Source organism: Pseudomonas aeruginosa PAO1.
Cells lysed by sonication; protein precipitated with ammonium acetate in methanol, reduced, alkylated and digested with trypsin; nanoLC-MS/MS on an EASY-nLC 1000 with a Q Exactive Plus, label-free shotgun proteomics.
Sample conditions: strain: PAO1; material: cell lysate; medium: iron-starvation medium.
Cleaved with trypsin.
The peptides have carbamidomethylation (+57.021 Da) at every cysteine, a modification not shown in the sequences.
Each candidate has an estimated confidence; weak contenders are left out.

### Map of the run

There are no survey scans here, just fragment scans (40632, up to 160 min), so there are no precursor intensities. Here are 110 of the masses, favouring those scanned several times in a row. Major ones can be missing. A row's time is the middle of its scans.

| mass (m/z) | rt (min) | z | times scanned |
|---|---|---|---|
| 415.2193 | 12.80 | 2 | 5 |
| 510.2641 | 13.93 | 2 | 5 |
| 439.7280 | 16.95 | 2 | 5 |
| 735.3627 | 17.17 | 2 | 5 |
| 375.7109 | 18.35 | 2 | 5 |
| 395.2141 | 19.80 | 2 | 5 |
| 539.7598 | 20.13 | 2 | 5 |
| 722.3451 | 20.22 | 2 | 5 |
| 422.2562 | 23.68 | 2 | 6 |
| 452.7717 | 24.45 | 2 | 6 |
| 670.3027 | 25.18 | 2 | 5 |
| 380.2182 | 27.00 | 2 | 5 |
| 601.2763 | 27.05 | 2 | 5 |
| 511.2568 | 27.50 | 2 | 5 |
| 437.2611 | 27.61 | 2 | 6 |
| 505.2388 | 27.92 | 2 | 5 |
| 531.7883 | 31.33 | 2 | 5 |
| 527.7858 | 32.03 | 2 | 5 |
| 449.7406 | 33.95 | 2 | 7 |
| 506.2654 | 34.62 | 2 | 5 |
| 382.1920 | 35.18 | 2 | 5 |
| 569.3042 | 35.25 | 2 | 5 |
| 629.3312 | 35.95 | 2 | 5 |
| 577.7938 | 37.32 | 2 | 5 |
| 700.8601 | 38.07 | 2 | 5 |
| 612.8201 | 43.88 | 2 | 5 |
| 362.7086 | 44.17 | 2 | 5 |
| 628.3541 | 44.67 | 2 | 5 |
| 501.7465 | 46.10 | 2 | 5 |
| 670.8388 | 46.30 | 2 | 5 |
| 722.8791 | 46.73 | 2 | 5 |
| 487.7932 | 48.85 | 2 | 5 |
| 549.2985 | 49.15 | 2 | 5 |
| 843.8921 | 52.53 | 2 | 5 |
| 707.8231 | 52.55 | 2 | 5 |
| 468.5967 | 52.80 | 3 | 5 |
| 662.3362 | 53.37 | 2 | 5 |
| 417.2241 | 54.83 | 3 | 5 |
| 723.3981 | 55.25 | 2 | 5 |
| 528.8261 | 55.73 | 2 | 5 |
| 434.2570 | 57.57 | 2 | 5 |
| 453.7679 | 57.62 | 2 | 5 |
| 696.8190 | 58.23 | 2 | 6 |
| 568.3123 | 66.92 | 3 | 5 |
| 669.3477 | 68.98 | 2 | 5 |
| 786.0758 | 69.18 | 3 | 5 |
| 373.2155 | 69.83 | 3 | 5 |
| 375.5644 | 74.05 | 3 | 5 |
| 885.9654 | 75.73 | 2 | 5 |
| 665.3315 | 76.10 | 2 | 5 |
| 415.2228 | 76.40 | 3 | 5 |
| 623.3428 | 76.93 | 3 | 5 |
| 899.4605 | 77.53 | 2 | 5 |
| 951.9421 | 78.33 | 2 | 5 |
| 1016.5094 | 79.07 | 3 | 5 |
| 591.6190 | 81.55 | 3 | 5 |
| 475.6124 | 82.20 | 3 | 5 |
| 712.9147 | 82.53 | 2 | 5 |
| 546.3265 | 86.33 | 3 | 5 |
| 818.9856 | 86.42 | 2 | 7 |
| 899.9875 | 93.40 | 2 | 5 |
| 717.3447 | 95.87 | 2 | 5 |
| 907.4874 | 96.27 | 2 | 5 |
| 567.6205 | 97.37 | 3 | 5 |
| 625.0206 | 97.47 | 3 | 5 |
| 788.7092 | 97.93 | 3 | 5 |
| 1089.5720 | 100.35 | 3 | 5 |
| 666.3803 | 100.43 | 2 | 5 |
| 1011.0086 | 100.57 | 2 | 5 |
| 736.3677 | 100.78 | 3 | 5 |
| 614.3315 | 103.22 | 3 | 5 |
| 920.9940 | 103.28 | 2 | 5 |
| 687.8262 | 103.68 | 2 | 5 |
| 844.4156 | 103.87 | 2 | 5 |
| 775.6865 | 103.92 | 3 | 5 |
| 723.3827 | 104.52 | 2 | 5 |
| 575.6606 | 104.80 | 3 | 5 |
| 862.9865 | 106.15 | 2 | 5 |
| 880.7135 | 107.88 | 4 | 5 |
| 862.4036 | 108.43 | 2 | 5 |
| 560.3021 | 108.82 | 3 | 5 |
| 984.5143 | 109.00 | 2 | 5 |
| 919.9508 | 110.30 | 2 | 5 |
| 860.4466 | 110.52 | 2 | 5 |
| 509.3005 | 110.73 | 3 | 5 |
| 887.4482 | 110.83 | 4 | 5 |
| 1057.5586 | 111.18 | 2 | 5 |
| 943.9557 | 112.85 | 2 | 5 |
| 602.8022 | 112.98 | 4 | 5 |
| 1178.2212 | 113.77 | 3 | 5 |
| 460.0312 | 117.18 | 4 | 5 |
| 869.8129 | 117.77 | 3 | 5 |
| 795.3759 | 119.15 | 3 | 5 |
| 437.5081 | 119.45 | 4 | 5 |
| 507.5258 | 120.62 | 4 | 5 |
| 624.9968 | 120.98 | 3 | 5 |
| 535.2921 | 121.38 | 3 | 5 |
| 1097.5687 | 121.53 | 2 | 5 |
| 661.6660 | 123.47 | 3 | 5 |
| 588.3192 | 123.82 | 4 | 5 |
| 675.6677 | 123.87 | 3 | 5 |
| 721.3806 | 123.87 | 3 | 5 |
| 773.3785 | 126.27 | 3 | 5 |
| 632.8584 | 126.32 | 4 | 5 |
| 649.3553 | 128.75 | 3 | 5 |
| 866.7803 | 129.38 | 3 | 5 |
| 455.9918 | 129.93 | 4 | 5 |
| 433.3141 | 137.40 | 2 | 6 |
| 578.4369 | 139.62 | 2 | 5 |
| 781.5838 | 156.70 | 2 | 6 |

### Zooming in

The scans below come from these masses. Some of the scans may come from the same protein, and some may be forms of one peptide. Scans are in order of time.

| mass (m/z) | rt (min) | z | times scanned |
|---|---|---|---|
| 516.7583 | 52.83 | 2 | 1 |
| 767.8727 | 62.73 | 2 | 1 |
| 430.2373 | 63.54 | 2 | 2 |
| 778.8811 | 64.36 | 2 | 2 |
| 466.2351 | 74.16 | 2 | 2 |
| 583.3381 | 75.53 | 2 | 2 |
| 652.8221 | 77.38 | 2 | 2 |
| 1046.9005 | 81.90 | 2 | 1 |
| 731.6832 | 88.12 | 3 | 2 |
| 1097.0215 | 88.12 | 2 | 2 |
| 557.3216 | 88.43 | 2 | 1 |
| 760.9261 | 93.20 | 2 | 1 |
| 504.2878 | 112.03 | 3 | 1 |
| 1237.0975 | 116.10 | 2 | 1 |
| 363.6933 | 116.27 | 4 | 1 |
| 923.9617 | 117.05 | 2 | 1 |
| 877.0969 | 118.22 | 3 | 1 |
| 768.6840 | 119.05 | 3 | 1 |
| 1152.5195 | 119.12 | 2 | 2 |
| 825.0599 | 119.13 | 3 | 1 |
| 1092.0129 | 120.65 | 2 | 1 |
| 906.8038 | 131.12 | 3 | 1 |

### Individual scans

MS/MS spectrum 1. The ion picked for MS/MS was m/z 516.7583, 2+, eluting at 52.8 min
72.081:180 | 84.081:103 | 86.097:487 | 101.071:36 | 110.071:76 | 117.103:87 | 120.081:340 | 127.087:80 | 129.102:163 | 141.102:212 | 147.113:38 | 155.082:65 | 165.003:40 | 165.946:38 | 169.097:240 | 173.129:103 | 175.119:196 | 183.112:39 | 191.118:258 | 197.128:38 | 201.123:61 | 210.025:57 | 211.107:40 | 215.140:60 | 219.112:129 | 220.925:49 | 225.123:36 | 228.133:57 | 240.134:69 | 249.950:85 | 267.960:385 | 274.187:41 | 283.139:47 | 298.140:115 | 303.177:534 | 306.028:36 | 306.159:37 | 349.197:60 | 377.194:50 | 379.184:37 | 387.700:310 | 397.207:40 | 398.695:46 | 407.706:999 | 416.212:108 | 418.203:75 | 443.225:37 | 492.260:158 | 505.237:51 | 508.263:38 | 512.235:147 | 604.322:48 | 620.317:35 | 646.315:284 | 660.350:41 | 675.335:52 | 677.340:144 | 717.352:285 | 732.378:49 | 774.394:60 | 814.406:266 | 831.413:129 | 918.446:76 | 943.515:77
First choice: FAPAEVDQR
Conf.: near certain, 99%
From: DUF2059 domain-containing protein (PA0309, Q9I6I2)
Assignments:
- 407.706: y(7) 2+
- 303.177: y(2)
- 120.081: imm(F)
- 717.352: y(6)
- 646.315: y(5)
- 814.406: y(7)
- 191.118: a(2)
- 169.097: int AP
- 141.102: int AP-CO
- 175.119: y(1)
- 72.081: imm(V)
- 512.235: int PAEVD
- 219.112: b(2)
- 298.140: int PAE
- 418.203: y(3)
- 240.134: int APA
- 397.207: int PAEV
- 443.225: y(8) 2+
- 101.071: imm(Q)

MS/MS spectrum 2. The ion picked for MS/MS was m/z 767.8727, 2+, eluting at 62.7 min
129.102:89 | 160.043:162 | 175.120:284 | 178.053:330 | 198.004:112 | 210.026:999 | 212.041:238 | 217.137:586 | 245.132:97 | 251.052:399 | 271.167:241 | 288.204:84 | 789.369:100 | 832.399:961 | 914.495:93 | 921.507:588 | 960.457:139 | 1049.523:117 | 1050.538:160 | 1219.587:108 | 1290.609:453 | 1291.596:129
First choice: MIAGTTQPTCGEIR
Conf.: very likely, 90%
From: ABC subunit of A-band LPS efflux transporter (wzt, G3XD58)
Assignments:
- 832.399: y(7)
- 217.137: a(2)
- 1290.609: y(12)
- 175.120: y(1)
- 960.457: y(8)
- 1219.587: y(11)
- 245.132: b(2)
- 288.204: y(2)

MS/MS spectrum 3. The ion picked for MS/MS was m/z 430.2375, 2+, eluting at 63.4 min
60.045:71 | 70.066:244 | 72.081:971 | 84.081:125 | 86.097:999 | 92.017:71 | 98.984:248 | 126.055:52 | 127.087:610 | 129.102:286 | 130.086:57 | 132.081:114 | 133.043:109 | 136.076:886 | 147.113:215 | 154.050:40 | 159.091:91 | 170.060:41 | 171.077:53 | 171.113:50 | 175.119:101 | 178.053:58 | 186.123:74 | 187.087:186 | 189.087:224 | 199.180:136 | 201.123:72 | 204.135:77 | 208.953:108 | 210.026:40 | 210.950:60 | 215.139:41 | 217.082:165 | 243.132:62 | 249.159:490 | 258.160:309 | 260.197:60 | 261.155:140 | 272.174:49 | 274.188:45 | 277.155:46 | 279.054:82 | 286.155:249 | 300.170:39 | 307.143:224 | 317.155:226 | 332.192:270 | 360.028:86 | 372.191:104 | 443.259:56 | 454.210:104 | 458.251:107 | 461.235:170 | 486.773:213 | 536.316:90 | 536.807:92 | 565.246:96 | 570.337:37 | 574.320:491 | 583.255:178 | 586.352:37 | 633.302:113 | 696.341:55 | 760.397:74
First choice: VWLEAGGK
Conf.: near certain, 99%
From: Probable aldehyde dehydrogenase (PA5312, Q9HTP2)
Assignments:
- 86.097: imm(L/I)
- 72.081: imm(V)
- 574.320: y(6)
- 258.160: a(2)
- 129.102: y(1)-H2O
- 332.192: y(4)
- 286.155: b(2)
- 147.113: y(1)
- 461.235: y(5)
- 261.155: y(3)
- 84.081: imm(K-NH3)
- 372.191: y(7)-NH3 2+
- 159.091: imm(W)
- 204.135: y(2)
- 186.123: y(2)-H2O
- 760.397: y(7)
- 130.086: y(1)-NH3

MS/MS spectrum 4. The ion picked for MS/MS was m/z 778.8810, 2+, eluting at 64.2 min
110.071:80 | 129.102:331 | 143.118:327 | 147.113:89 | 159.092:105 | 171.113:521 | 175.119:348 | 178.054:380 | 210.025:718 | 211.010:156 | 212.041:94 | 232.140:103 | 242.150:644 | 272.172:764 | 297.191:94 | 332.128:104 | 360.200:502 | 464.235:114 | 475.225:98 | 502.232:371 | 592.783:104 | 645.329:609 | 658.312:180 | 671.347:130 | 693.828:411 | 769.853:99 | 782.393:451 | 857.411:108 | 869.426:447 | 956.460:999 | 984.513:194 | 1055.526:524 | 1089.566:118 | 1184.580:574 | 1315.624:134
First choice: AVAMEVSSHGLDQGR
Conf.: near certain, 99%
From: UDP-N-acetylmuramoyl-L-alanyl-D-glutamate--2,6-diaminopimelate ligase (murE, Q59650)
Assignments:
- 956.460: y(9)
- 242.150: b(3)
- 645.329: y(6)
- 1184.580: y(11)
- 1055.526: y(10)
- 171.113: b(2)
- 360.200: y(3)
- 782.393: y(7)
- 869.426: y(8)
- 693.828: y(13) 2+
- 502.232: b(5)
- 175.119: y(1)
- 143.118: a(2)
- 658.312: y(12) 2+
- 1315.624: y(12)
- 332.128: int AME
- 592.783: y(11) 2+
- 232.140: y(2)
- 475.225: y(4)
- 110.071: imm(H)

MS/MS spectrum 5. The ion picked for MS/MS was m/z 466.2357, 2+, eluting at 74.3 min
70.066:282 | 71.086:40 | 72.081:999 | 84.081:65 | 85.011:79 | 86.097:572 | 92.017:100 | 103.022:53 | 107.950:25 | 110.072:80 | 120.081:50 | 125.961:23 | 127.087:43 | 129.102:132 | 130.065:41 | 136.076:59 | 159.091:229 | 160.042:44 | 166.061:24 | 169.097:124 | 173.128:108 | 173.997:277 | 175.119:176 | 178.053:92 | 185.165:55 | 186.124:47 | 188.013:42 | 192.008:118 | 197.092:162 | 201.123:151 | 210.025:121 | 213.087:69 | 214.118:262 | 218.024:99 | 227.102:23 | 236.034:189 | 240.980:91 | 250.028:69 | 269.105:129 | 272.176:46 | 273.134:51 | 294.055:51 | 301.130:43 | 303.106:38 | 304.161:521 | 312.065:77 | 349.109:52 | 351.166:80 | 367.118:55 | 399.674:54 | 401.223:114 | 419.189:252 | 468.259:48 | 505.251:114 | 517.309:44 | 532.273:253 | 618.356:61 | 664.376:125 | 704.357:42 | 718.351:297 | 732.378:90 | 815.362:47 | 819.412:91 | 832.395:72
First choice: VNWIDER
Conf.: near certain, 99%
From: Ubiquinone biosynthesis O-methyltransferase (ubiG, Q9HZ63)
Assignments:
- 72.081: imm(V)
- 86.097: imm(L/I)
- 304.161: y(2)
- 718.351: y(5)
- 214.118: b(2)
- 532.273: y(4)
- 419.189: y(3)
- 159.091: imm(W)
- 175.119: y(1)
- 197.092: b(2)-NH3
- 351.166: y(5)-NH3 2+
- 832.395: y(6)
- 273.134: int NW-CO
- 186.124: a(2)
- 815.362: y(6)-NH3
- 301.130: int NW

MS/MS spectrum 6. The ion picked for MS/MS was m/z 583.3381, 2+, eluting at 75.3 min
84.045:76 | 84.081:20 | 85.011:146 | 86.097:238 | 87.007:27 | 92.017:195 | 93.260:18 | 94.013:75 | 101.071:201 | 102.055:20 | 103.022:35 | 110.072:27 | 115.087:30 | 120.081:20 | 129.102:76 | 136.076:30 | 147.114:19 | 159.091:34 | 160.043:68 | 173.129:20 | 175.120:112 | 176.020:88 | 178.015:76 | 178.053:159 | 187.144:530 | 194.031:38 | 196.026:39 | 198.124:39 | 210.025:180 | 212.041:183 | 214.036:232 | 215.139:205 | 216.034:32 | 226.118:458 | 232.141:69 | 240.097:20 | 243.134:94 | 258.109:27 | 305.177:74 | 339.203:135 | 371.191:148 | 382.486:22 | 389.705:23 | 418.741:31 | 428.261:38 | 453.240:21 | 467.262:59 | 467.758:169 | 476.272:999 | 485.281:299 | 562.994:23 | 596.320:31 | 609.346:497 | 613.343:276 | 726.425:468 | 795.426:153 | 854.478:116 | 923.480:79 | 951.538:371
First choice: TLPQLQGPVGR
Conf.: near certain, 99%
From: UDP-N-acetylmuramoyl-L-alanyl-D-glutamate--2,6-diaminopimelate ligase (murE, Q59650)
Assignments:
- 476.272: y(9) 2+
- 187.144: a(2)
- 726.425: y(7)
- 226.118: int PQ
- 951.538: y(9)
- 485.281: y(5)
- 613.343: y(6)
- 86.097: imm(L/I)
- 215.139: b(2)
- 101.071: imm(Q)
- 467.758: y(9)-NH3 2+
- 339.203: int LPQ
- 854.478: y(8)
- 175.120: y(1)
- 84.045: imm(Q-NH3)
- 232.141: y(2)
- 467.262: int PQLQ
- 198.124: int PQ-CO
- 428.261: y(4)
- 596.320: y(6)-NH3

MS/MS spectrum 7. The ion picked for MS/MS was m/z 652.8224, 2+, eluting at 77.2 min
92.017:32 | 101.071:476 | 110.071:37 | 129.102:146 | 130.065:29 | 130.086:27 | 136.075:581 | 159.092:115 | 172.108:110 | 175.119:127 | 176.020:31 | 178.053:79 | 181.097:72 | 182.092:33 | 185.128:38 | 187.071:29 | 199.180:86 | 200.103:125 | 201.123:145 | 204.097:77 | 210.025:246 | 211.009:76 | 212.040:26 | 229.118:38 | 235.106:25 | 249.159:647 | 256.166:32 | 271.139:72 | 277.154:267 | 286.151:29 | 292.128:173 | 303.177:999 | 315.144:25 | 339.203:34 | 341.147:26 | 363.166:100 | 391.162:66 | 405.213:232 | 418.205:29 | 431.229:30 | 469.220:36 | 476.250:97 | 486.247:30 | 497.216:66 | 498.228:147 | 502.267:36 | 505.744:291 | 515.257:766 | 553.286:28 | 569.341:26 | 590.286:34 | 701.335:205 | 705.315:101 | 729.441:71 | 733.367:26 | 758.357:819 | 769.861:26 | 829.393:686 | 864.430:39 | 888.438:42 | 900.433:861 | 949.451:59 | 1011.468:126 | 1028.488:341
First choice: LYQAAGWPDQR
Conf.: near certain, 99%
From: DUF2059 domain-containing protein (PA0309, Q9I6I2)
Assignments:
- 303.177: y(2)
- 900.433: y(8)
- 758.357: y(6)
- 515.257: y(4)
- 829.393: y(7)
- 249.159: a(2)
- 136.075: imm(Y)
- 101.071: imm(Q)
- 1028.488: y(9)
- 505.744: y(9)-H2O 2+
- 277.154: b(2)
- 405.213: b(3)
- 701.335: y(5)
- 292.128: int YQ
- 498.228: y(4)-NH3
- 175.119: y(1)
- 1011.468: y(9)-NH3
- 200.103: int QA
- 159.092: imm(W)
- 172.108: int QA-CO
- 363.166: int YQA
- 476.250: b(4)
- 271.139: int QAA
- 286.151: y(2)-NH3
- 418.205: y(3)
- 341.147: int PDQ
- 315.144: int AGW

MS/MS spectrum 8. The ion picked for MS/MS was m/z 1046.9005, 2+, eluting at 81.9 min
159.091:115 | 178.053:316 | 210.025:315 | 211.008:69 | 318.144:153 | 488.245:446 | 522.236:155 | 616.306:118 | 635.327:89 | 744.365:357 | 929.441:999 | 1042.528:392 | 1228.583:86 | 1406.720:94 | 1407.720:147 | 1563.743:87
First choice: none found

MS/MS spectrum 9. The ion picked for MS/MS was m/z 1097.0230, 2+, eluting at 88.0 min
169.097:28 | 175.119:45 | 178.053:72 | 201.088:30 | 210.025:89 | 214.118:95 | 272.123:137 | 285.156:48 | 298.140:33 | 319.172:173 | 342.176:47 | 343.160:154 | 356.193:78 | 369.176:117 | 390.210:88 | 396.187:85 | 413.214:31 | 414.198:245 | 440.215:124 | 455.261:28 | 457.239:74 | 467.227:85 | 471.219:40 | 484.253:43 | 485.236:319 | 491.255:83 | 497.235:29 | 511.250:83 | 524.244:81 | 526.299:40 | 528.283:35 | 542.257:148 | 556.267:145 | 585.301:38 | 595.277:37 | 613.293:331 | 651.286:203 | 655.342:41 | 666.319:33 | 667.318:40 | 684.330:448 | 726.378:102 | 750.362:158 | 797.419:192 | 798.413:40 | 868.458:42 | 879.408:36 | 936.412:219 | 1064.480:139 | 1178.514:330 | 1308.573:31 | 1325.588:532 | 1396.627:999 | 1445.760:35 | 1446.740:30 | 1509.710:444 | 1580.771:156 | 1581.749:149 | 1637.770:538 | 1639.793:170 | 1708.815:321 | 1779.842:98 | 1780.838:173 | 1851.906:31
First choice: AAAEAAAGAIAFNQGEVCTAGSR
Conf.: near certain, 99%
From: Probable aldehyde dehydrogenase (PA5312, Q9HTP2)
Assignments:
- 1396.627: y(13)
- 1637.770: y(16)
- 1325.588: y(12)
- 684.330: b(9)
- 1509.710: y(14)
- 613.293: b(8)
- 1178.514: y(11)
- 1708.815: y(17)
- 485.236: b(6)
- 414.198: b(5)
- 936.412: y(9)
- 651.286: y(6)
- 797.419: b(10)
- 319.172: y(3)
- 1780.838: y(18) isotope
- 750.362: y(7)
- 343.160: b(4)
- 556.267: b(7)
- 1064.480: y(10)
- 272.123: int AAE
- 1779.842: y(18)
- 214.118: b(3)
- 390.210: y(4)
- 467.227: b(6)-H2O
- 396.187: b(5)-H2O
- 491.255: y(5)
- 457.239: a(6)
- 175.119: y(1)
- 868.458: b(11)
- 585.301: a(8)
- 595.277: b(8)-H2O
- 879.408: y(8)
- 666.319: b(9)-H2O
- 1308.573: y(12)-NH3
- 201.088: int AE

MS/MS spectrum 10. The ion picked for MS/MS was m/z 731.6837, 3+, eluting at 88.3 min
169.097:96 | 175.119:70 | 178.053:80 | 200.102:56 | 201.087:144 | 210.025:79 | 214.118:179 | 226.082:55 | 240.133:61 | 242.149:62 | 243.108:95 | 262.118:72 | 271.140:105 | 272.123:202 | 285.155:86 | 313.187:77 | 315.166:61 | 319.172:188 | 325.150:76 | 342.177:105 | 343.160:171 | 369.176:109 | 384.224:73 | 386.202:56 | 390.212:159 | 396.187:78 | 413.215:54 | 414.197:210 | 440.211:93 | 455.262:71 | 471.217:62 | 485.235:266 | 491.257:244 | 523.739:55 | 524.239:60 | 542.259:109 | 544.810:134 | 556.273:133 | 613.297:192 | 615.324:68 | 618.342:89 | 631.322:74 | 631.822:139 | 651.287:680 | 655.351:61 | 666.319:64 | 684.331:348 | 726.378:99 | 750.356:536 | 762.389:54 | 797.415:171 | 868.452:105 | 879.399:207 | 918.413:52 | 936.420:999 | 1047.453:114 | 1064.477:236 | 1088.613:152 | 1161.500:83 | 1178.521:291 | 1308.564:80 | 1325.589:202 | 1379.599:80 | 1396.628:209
Same neutral mass as scan 9, at another charge and at about the same time. The peaks in common include that scan's y(6), y(7), y(8), y(9), y(10), y(11), y(12) and y(13).
First choice: AAAEAAAGAIAFNQGEVCTAGSR
Conf.: near certain, 99%
From: Probable aldehyde dehydrogenase (PA5312, Q9HTP2)
Assignments:
- 936.420: y(9)
- 651.287: y(6)
- 750.356: y(7)
- 684.331: b(9)
- 1178.521: y(11)
- 485.235: b(6)
- 491.257: y(5)
- 1064.477: y(10)
- 414.197: b(5)
- 1396.628: y(13)
- 879.399: y(8)
- 1325.589: y(12)
- 272.123: int AAE
- 613.297: b(8)
- 319.172: y(3)
- 214.118: b(3)
- 343.160: b(4)
- 797.415: b(10)
- 390.212: y(4)
- 201.087: int AE
- 556.273: b(7)
- 1047.453: y(10)-NH3
- 271.140: int AAAG
- 868.452: b(11)
- 243.108: int NQ
- 1161.500: y(11)-NH3
- 1379.599: y(13)-NH3
- 1308.564: y(12)-NH3
- 396.187: b(5)-H2O
- 313.187: int AGAI
- 325.150: b(4)-H2O
- 262.118: int FN
- 175.119: y(1)
- 666.319: b(9)-H2O
- 242.149: int GAI
- 315.166: a(4)
- 524.239: y(10)-H2O 2+ isotope
- 386.202: a(5)
- 200.102: int AAG
- 523.739: y(10)-H2O 2+
- 918.413: y(9)-H2O

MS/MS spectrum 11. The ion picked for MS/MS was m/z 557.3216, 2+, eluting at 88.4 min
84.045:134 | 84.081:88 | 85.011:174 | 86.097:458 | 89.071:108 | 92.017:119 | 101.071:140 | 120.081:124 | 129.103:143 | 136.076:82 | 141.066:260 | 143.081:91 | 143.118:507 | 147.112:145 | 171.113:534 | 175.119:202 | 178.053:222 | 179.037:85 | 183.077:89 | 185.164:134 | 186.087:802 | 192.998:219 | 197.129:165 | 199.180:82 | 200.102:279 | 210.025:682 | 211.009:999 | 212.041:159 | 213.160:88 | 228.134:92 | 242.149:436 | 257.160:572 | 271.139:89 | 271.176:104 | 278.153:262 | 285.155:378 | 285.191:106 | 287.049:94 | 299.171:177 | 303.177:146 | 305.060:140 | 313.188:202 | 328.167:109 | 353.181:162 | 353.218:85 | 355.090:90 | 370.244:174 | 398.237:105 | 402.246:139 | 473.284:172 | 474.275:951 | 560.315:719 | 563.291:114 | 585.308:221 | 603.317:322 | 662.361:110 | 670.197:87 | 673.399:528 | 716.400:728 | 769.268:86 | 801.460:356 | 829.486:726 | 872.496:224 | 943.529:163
First choice: GLAAQLSAVAGR
Conf.: near certain, 99%
From: UDP-N-acetylmuramoyl-L-alanyl-D-glutamate--2,6-diaminopimelate ligase (murE, Q59650)
Assignments:
- 560.315: y(6)
- 171.113: b(2)
- 673.399: y(7)
- 143.118: a(2)
- 86.097: imm(L/I)
- 242.149: b(3)
- 801.460: y(8)
- 872.496: y(9)
- 175.119: y(1)
- 313.188: b(4)
- 299.171: int AVAG
- 473.284: y(5)
- 943.529: y(10)
- 303.177: y(3)
- 101.071: imm(Q)
- 402.246: y(4)
- 84.045: imm(Q-NH3)
- 285.191: a(4)
- 228.134: int VAG
- 271.139: int AAQ

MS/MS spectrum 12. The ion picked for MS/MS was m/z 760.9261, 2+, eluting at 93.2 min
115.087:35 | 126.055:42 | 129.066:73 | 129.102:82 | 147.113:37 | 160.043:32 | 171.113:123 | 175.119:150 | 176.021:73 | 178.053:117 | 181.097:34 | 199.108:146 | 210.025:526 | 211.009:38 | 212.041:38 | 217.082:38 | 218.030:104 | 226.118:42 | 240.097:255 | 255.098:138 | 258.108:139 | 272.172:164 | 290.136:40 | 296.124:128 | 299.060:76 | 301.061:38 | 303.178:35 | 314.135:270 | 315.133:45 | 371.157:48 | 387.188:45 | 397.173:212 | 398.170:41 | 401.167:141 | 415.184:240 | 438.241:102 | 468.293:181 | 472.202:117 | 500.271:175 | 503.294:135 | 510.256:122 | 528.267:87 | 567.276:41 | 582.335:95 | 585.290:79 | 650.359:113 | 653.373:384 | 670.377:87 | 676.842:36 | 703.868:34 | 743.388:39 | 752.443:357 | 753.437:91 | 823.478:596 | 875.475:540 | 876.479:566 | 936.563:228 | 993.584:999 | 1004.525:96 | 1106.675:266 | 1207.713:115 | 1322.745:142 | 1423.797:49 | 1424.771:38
First choice: PTDTLGLAVANPVPR
Conf.: near certain, 99%
From: Probable permease of ABC taurine transporter (PA3936, Q9HX80)
Assignments:
- 993.584: y(10)
- 823.478: y(8)
- 653.373: y(6)
- 752.443: y(7)
- 314.135: b(3)
- 1106.675: y(11)
- 415.184: b(4)
- 936.563: y(9)
- 397.173: b(4)-H2O
- 468.293: y(4)
- 500.271: a(5)
- 272.172: y(2)
- 175.119: y(1)
- 199.108: b(2)
- 1322.745: y(13)
- 296.124: b(3)-H2O
- 171.113: a(2)
- 510.256: b(5)-H2O
- 1207.713: y(12)
- 582.335: y(5)
- 528.267: b(5)
- 585.290: b(6)
- 1423.797: y(14)
- 387.188: a(4)
- 567.276: b(6)-H2O
- 217.082: int TD
- 181.097: b(2)-H2O

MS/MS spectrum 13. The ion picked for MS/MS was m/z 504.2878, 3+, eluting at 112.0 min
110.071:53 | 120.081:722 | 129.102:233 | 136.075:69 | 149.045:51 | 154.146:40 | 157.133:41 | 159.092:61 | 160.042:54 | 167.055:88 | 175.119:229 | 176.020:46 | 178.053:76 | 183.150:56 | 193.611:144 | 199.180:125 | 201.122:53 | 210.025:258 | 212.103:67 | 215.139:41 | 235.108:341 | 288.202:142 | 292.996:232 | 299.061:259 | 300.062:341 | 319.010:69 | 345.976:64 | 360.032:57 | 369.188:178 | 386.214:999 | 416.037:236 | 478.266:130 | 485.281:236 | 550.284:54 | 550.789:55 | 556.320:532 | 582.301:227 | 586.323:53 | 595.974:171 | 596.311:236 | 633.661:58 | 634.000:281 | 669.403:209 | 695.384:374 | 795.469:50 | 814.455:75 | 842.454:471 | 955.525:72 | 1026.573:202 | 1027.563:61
First choice: GVRPGDLFLAVPGGR
Conf.: near certain, 99%
From: UDP-N-acetylmuramoyl-L-alanyl-D-glutamate--2,6-diaminopimelate ligase (murE, Q59650)
Assignments:
- 386.214: y(4)
- 120.081: imm(F)
- 556.320: y(6)
- 842.454: b(8)
- 695.384: b(7)
- 485.281: y(5)
- 129.102: a(2)
- 175.119: y(1)
- 582.301: b(6)
- 669.403: y(7)
- 1026.573: b(10)
- 369.188: y(4)-NH3
- 193.611: y(4) 2+
- 478.266: b(9) 2+
- 814.455: a(8)
- 955.525: b(9)
- 212.103: int PGG
- 1027.563: y(10)-NH3

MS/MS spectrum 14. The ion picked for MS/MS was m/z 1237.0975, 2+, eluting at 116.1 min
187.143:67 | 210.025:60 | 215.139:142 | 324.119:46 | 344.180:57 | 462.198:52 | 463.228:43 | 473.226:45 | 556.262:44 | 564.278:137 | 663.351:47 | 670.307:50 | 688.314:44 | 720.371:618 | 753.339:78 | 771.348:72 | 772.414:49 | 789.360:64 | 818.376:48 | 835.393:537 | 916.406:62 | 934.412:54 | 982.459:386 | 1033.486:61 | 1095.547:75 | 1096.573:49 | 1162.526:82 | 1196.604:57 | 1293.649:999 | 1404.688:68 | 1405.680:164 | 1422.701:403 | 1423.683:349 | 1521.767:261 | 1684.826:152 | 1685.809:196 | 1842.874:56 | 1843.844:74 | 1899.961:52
First choice: TLEETGGTYVEPTIFDGVTNAMK
Conf.: near certain, 99%
From: Probable aldehyde dehydrogenase (PA5312, Q9HTP2)
Assignments:
- 1293.649: y(12)
- 720.371: y(7)
- 835.393: y(8)
- 1422.701: y(13)
- 982.459: y(9)
- 1521.767: y(14)
- 1405.680: y(13)-NH3
- 1684.826: y(15)
- 215.139: b(2)
- 564.278: y(5)
- 1162.526: b(11)-H2O
- 1095.547: y(10)
- 771.348: b(8)-H2O
- 1404.688: y(13)-H2O
- 187.143: a(2)
- 789.360: b(8)
- 1033.486: b(10)-H2O
- 344.180: b(3)
- 1196.604: y(11)
- 1842.874: y(17)
- 934.412: b(9)-H2O
- 670.307: b(7)-H2O
- 818.376: y(8)-NH3
- 663.351: y(6)
- 473.226: b(4)
- 688.314: b(7)
- 556.262: b(5)-H2O
- 463.228: y(4)

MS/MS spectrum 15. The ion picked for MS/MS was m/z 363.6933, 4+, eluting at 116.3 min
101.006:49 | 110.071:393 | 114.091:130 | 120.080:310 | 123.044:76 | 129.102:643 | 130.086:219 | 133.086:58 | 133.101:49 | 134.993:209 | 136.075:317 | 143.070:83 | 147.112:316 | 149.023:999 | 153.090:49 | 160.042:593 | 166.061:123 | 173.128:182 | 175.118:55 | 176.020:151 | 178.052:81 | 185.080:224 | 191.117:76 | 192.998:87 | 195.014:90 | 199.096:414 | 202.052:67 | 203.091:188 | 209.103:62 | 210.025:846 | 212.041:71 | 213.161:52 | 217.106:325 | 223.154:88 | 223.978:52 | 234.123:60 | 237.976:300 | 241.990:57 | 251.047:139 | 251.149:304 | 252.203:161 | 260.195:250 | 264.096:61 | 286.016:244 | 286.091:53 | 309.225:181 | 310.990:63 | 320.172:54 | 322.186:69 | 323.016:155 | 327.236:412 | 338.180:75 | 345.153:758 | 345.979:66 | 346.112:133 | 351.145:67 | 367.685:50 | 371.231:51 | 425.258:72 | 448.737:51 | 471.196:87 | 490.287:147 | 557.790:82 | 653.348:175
First choice: SLHAFDKYTELK
Conf.: near certain, 99%
From: Probable aldehyde dehydrogenase (PA5312, Q9HTP2)
Assignments:
- 129.102: y(1)-H2O
- 110.071: imm(H)
- 136.075: imm(Y)
- 147.112: y(1)
- 120.080: imm(F)
- 260.195: y(2)
- 130.086: y(1)-NH3
- 173.128: a(2)
- 653.348: y(5)
- 490.287: y(4)
- 471.196: int HAFD
- 557.790: y(9) 2+
- 338.180: b(3)
- 322.186: int LHA
- 320.172: b(3)-H2O
- 371.231: y(3)-H2O
- 448.737: y(7) 2+

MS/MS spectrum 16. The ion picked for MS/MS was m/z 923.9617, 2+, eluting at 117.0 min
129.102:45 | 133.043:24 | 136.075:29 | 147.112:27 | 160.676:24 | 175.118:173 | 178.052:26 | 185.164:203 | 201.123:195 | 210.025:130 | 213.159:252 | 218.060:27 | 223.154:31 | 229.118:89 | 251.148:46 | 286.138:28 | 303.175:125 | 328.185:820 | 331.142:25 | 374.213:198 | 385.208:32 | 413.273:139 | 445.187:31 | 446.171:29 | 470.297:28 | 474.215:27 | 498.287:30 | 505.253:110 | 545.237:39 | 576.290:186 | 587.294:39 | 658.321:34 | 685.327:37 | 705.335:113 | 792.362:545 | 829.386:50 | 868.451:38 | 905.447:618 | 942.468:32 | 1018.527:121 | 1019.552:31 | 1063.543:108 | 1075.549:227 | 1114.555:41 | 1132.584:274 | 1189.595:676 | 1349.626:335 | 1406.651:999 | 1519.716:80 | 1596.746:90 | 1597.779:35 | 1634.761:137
First choice: VLDIGCGGGILSEAMAQR
Conf.: near certain, 99%
From: Ubiquinone biosynthesis O-methyltransferase (ubiG, Q9HZ63)
Assignments:
- 1406.651: y(14)
- 328.185: b(3)
- 1189.595: y(12)
- 905.447: y(8)
- 792.362: y(7)
- 1349.626: y(13)
- 1132.584: y(11)
- 213.159: b(2)
- 1075.549: y(10)
- 185.164: a(2)
- 374.213: y(3)
- 201.123: int LS
- 576.290: y(5)
- 175.118: y(1)
- 1634.761: y(16)
- 303.175: y(2)
- 1018.527: y(9)
- 705.335: y(6)
- 505.253: y(4)
- 229.118: int LD
- 1519.716: y(15)
- 829.386: b(9)
- 1114.555: y(11)-H2O
- 658.321: b(6)
- 942.468: b(10)
- 498.287: b(5)
- 446.171: int DIGC
- 286.138: int DIG
- 470.297: a(5)
- 218.060: int GC
- 331.142: int IGC
- 133.043: imm(C(cam))

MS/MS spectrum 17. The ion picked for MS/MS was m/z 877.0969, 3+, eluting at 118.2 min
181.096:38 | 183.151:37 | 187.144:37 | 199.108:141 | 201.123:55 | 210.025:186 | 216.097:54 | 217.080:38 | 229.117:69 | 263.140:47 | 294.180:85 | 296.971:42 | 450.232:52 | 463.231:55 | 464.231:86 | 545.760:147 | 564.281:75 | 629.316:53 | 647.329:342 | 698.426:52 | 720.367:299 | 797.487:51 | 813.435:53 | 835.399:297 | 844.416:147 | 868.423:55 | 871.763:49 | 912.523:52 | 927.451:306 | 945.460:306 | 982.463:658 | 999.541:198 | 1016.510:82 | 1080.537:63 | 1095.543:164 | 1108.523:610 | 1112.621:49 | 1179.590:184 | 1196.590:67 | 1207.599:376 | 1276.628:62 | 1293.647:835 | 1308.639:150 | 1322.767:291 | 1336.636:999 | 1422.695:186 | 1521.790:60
Compared with scan 14, this peptide measures about 156.09 Da heavier. Recurring here: that scan's y(5), y(7), y(8), y(9), y(10), y(11), y(12) and y(13). Shifted by that mass: scan 14's b(4) to 629.316 (b(5) here), b(7) to 844.416 (b(8) here), b(8) to 945.460 (b(9) here).
First choice: RTLEETGGTYVEPTIFDGVTNAMK
Conf.: near certain, 99%
From: Probable aldehyde dehydrogenase (PA5312, Q9HTP2)
Assignments:
- 1336.636: b(12)
- 1293.647: y(12)
- 982.463: y(9)
- 1108.523: b(10)
- 1207.599: b(11)
- 647.329: y(12) 2+
- 945.460: b(9)
- 927.451: b(9)-H2O
- 720.367: y(7)
- 835.399: y(8)
- 1422.695: y(13)
- 1179.590: y(11)-NH3
- 1095.543: y(10)
- 1308.639: a(12)
- 545.760: b(10)-H2O 2+
- 844.416: b(8)
- 199.108: int PT
- 464.231: b(9)-H2O 2+
- 564.281: y(5)
- 229.117: int VE
- 1196.590: y(11)
- 1276.628: y(12)-NH3
- 201.123: int VT
- 463.231: y(4)
- 216.097: int TN
- 629.316: b(5)
- 263.140: int YV
- 181.096: int PT-H2O

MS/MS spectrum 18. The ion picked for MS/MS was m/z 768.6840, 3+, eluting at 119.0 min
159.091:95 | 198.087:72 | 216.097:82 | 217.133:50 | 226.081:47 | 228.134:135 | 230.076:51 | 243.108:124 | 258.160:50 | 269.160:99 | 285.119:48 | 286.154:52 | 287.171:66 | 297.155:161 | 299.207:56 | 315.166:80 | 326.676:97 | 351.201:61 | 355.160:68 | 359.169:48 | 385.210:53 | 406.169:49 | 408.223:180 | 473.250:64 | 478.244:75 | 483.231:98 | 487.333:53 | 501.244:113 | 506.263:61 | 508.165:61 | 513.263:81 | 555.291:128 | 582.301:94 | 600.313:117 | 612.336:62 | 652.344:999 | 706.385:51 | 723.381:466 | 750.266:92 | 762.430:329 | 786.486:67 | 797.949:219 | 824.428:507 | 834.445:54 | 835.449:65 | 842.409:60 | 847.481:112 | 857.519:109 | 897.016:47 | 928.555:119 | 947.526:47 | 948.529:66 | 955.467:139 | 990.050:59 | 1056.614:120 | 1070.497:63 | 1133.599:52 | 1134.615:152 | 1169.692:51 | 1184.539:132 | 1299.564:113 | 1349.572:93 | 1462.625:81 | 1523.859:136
First choice: AGSVWVNQYDGGDMTAPFGGFK
Conf.: near certain, 99%
From: Probable aldehyde dehydrogenase (PA5312, Q9HTP2)
Assignments:
- 652.344: y(6)
- 824.428: y(8)
- 723.381: y(7)
- 408.223: y(4)
- 297.155: b(4)-H2O
- 955.467: y(9)
- 1184.539: y(12)
- 555.291: y(5)
- 243.108: int NQ
- 600.313: b(6)
- 501.244: b(5)
- 1299.564: y(13)
- 483.231: b(5)-H2O
- 326.676: y(6) 2+
- 159.091: imm(W)
- 582.301: b(6)-H2O
- 1349.572: b(13)
- 216.097: b(3)
- 1462.625: y(14)
- 315.166: b(4)
- 198.087: b(3)-H2O
- 287.171: a(4)
- 473.250: a(5)
- 1070.497: y(10)
- 351.201: y(3)
- 842.409: b(8)
- 286.154: int VW
- 230.076: int DGG
- 258.160: int VW-CO
- 406.169: int NQY
- 359.169: int PFGG
Likely also present: VGAVDAVVAPEQLQAAALDLAKR, 3+, precursor 769.10. Ions: b(3) 228.134, y(4) 487.333, b(6) 513.263, b(7) 612.336, y(7) 786.486, y(8) 857.519, y(9) 928.555, y(10) 1056.614, y(11) 1169.692, y(14) 1523.859

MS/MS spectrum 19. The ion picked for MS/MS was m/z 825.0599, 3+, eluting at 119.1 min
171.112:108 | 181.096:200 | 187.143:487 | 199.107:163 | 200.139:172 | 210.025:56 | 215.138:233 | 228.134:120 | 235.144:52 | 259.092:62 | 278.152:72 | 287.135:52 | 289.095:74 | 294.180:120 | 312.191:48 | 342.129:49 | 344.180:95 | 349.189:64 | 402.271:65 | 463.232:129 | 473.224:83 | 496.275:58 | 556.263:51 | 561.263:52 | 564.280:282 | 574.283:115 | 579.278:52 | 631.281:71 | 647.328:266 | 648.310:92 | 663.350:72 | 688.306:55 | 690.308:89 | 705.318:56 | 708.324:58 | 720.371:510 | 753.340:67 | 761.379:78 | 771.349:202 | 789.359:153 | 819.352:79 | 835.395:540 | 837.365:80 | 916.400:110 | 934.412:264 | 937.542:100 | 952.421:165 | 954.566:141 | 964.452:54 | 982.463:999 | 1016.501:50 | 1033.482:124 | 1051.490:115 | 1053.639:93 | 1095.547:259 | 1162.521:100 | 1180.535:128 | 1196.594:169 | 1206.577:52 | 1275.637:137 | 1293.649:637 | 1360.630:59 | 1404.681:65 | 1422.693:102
Same neutral mass as scan 14, at another charge, but 3 min later. Recurring here: scan 14's y(6), y(7), y(8), y(9), y(10), y(11), y(12) and y(13).
First choice: TLEETGGTYVEPTIFDGVTNAMK
Conf.: very likely, 90%
From: Probable aldehyde dehydrogenase (PA5312, Q9HTP2)
Assignments:
- 982.463: y(9)
- 1293.649: y(12)
- 835.395: y(8)
- 720.371: y(7)
- 187.143: a(2)
- 564.280: y(5)
- 647.328: y(12) 2+
- 934.412: b(9)-H2O
- 1095.547: y(10)
- 215.138: b(2)
- 771.349: b(8)-H2O
- 181.096: int PT-H2O
- 1196.594: y(11)
- 952.421: b(9)
- 199.107: int PT
- 789.359: b(8)
- 1275.637: y(12)-H2O
- 463.232: y(4)
- 1180.535: b(11)
- 1033.482: b(10)-H2O
- 294.180: int PTI-H2O
- 1051.490: b(10)
- 574.283: int PTIFD
- 171.112: int PT-CO
- 1422.693: y(13)
- 1162.521: b(11)-H2O
- 344.180: b(3)
- 473.224: b(4)
- 761.379: y(14) 2+
- 663.350: y(6)
- 278.152: y(2)
- 1404.681: y(13)-H2O
- 349.189: y(3)
- 259.092: int EE
- 1360.630: b(13)-H2O
- 688.306: b(7)
- 964.452: y(9)-H2O
- 287.135: int TNA
- 556.263: b(5)-H2O
- 312.191: int PTI

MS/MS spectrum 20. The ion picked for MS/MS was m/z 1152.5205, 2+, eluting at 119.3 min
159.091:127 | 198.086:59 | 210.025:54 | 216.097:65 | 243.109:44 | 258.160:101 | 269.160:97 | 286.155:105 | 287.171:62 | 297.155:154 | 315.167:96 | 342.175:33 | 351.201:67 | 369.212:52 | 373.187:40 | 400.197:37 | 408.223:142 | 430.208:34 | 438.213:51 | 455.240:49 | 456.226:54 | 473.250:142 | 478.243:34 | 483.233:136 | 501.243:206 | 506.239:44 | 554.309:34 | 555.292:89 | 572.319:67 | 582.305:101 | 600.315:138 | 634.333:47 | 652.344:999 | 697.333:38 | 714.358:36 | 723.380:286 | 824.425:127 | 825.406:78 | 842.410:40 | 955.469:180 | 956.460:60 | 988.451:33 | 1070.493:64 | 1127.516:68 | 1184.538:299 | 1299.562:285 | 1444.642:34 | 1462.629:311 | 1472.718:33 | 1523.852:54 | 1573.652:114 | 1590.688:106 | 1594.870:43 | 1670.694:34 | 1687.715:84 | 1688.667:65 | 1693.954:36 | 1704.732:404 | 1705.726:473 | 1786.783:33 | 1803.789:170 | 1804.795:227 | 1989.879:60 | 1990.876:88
Same neutral mass as scan 18, at another charge and at about the same time. The peaks in common include scan 18's y(6), y(7), y(8), y(9), y(10), y(12), y(13) and y(14).
First choice: AGSVWVNQYDGGDMTAPFGGFK
Conf.: near certain, 99%
From: Probable aldehyde dehydrogenase (PA5312, Q9HTP2)
Assignments:
- 652.344: y(6)
- 1705.726: y(16) isotope
- 1704.732: y(16)
- 1462.629: y(14)
- 1184.538: y(12)
- 723.380: y(7)
- 1299.562: y(13)
- 1804.795: y(17) isotope
- 501.243: b(5)
- 955.469: y(9)
- 1803.789: y(17)
- 297.155: b(4)-H2O
- 473.250: a(5)
- 408.223: y(4)
- 600.315: b(6)
- 483.233: b(5)-H2O
- 824.425: y(8)
- 159.091: imm(W)
- 1573.652: y(15)-NH3
- 1590.688: y(15)
- 286.155: int VW
- 582.305: b(6)-H2O
- 258.160: int VW-CO
- 315.167: b(4)
- 555.292: y(5)
- 1990.876: y(18) isotope
- 1687.715: y(16)-NH3
- 1127.516: y(11)
- 351.201: y(3)
- 572.319: a(6)
- 216.097: b(3)
- 1070.493: y(10)
- 287.171: a(4)
- 1989.879: y(18)
- 198.086: b(3)-H2O
- 243.109: int NQ
- 506.239: int PFGGF
- 842.410: b(8)
- 373.187: int SVW
- 697.333: b(7)-NH3
- 400.197: int WVN
- 714.358: b(7)
- 430.208: int GSVW
- 342.175: int VNQ
- 988.451: b(9)-NH3
- 1786.783: y(17)-NH3

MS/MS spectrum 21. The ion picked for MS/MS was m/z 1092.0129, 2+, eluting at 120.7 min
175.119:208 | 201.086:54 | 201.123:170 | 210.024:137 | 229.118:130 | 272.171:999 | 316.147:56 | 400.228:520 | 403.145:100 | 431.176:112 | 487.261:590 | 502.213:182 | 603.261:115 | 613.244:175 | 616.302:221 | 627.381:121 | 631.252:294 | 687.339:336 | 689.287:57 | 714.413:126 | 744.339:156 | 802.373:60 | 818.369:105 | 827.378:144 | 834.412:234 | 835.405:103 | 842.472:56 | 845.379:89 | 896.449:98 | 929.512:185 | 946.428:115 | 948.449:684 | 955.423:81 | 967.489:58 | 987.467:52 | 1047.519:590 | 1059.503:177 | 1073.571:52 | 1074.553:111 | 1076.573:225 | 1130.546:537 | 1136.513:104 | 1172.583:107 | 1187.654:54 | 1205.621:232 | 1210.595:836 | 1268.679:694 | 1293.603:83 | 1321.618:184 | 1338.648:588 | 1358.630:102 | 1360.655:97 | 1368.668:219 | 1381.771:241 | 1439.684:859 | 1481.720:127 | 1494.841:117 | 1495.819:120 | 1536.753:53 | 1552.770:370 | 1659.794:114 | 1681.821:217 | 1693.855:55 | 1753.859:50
First choice: DLSDAELTQYVNFAESPAGR
Conf.: near certain, 99%
From: DUF2059 domain-containing protein (PA0309, Q9I6I2)
Assignments:
- 1439.684: y(13)
- 1210.595: y(11)
- 948.449: y(9)
- 1047.519: y(10)
- 487.261: y(5)
- 1338.648: y(12)
- 400.228: y(4)
- 1552.770: y(14)
- 687.339: y(7)
- 631.252: b(6)
- 834.412: y(8)
- 616.302: y(6)
- 1681.821: y(15)
- 175.119: y(1)
- 1321.618: y(12)-NH3
- 502.213: b(5)
- 613.244: b(6)-H2O
- 201.123: a(2)
- 744.339: b(7)
- 827.378: b(8)-H2O
- 229.118: b(2)
- 603.261: a(6)
- 431.176: b(4)
- 1136.513: b(10)
- 403.145: int SDAE
- 845.379: b(8)
- 955.423: b(9)-H2O
- 316.147: b(3)
- 201.086: int AE
Likely also present: RLPEGLDDAYPMTSLQQGMLLQSEASGDPR, 3+, precursor 1092.52. Ions: y(2) 272.171, b(8) 896.449, y(10) 1059.503, b(10) 1130.546, y(11) 1172.583, b(12) 1358.630, y(13) 1360.655, b(15) 1659.794

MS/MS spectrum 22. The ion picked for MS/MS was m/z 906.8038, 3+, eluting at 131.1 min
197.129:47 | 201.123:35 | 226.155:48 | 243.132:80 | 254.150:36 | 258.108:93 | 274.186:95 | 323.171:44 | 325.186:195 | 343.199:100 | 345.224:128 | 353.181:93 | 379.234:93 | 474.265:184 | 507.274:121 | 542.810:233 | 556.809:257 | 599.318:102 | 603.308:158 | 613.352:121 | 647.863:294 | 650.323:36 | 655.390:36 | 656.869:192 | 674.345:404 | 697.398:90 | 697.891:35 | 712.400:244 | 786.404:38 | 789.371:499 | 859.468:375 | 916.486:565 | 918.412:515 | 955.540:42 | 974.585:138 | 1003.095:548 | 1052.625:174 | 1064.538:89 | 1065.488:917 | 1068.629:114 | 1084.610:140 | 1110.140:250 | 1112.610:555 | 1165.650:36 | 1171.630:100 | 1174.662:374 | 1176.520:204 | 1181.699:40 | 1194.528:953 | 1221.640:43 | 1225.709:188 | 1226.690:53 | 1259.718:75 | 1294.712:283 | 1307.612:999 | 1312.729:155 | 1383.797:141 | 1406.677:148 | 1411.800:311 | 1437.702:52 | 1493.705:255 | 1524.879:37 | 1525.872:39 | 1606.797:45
First choice: IAREEIFGPVLSVIEFEDAEEAVR
Conf.: near certain, 99%
From: Probable aldehyde dehydrogenase (PA5312, Q9HTP2)
Assignments:
- 1307.612: y(11)
- 1194.528: y(10)
- 1065.488: y(9)
- 916.486: b(8)
- 1112.610: b(10)
- 918.412: y(8)
- 789.371: y(7)
- 674.345: y(6)
- 859.468: b(7)
- 1411.800: b(13)
- 647.863: b(12)-H2O 2+
- 1294.712: b(12)-H2O
- 556.809: b(10) 2+
- 1493.705: y(13)
- 712.400: b(6)
- 1176.520: y(10)-H2O
- 656.869: b(12) 2+
- 1225.709: b(11)
- 474.265: y(4)
- 603.308: y(5)
- 1312.729: b(12)
- 1406.677: y(12)
- 1383.797: a(13)
- 1084.610: a(10)
- 345.224: y(3)
- 507.274: b(9) 2+
- 613.352: b(11) 2+
- 599.318: b(5)
- 274.186: y(2)
- 697.398: b(13)-H2O 2+
- 243.132: int EI
- 197.129: int PV
- 1606.797: y(14)
- 1525.872: b(14) isotope
- 1524.879: b(14)
- 254.150: int GPV
- 697.891: b(13)-NH3 2+
- 201.123: int LS

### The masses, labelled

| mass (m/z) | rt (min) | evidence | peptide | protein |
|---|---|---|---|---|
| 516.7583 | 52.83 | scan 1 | FAPAEVDQR | DUF2059 domain-containing protein (Q9I6I2) |
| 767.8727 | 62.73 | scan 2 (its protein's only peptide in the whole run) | MIAGTTQPTCGEIR | wzt (rests on one peptide) |
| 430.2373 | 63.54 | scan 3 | VWLEAGGK | Probable aldehyde dehydrogenase (Q9HTP2) |
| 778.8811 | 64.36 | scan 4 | AVAMEVSSHGLDQGR | murE |
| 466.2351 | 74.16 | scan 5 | VNWIDER | ubiG |
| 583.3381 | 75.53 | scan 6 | TLPQLQGPVGR | murE |
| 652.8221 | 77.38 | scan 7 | LYQAAGWPDQR | DUF2059 domain-containing protein (Q9I6I2) |
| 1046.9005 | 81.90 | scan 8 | not assigned | - |
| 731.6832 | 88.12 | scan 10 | AAAEAAAGAIAFNQGEVCTAGSR | Probable aldehyde dehydrogenase (Q9HTP2) |
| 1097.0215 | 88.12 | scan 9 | AAAEAAAGAIAFNQGEVCTAGSR | Probable aldehyde dehydrogenase (Q9HTP2) |
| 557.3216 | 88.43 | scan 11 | GLAAQLSAVAGR | murE |
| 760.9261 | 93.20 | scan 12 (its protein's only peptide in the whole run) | PTDTLGLAVANPVPR | Probable permease of ABC taurine transporter (Q9HX80) (rests on one peptide) |
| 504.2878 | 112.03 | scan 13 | GVRPGDLFLAVPGGR | murE |
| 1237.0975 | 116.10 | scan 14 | TLEETGGTYVEPTIFDGVTNAMK | Probable aldehyde dehydrogenase (Q9HTP2) |
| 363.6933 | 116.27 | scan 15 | SLHAFDKYTELK | Probable aldehyde dehydrogenase (Q9HTP2) |
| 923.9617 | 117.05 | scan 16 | VLDIGCGGGILSEAMAQR | ubiG |
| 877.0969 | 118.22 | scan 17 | RTLEETGGTYVEPTIFDGVTNAMK | Probable aldehyde dehydrogenase (Q9HTP2) |
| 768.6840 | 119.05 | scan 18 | AGSVWVNQYDGGDMTAPFGGFK | Probable aldehyde dehydrogenase (Q9HTP2) |
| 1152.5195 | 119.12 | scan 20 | AGSVWVNQYDGGDMTAPFGGFK | Probable aldehyde dehydrogenase (Q9HTP2) |
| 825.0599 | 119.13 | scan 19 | TLEETGGTYVEPTIFDGVTNAMK | Probable aldehyde dehydrogenase (Q9HTP2) |
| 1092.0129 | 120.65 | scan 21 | DLSDAELTQYVNFAESPAGR | DUF2059 domain-containing protein (Q9I6I2) |
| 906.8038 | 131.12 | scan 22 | IAREEIFGPVLSVIEFEDAEEAVR | Probable aldehyde dehydrogenase (Q9HTP2) |

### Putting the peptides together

- Scans 1, 7 and 21: 3 peptides of DUF2059 domain-containing protein (PA0309, Q9I6I2). These scans cover residues 24-34, 68-76 and 209-228 of its 250 residues.
- Scans 3, 9, 10, 14, 15, 17, 18, 19, 20 and 22: 7 peptides of Probable aldehyde dehydrogenase (PA5312, Q9HTP2). These scans cover residues 264-271, 285-307, 373-420, 450-471 and 480-491 of its 497 residues.
- Scans 4, 6, 11 and 13: 4 peptides of UDP-N-acetylmuramoyl-L-alanyl-D-glutamate--2,6-diaminopimelate ligase (murE, Q59650). These scans cover residues 27-41, 81-92, 171-185 and 320-330 of its 487 residues.
- Scans 5 and 16: 2 peptides of Ubiquinone biosynthesis O-methyltransferase (ubiG, Q9HZ63). These scans cover residues 37-43 and 51-68 of its 232 residues.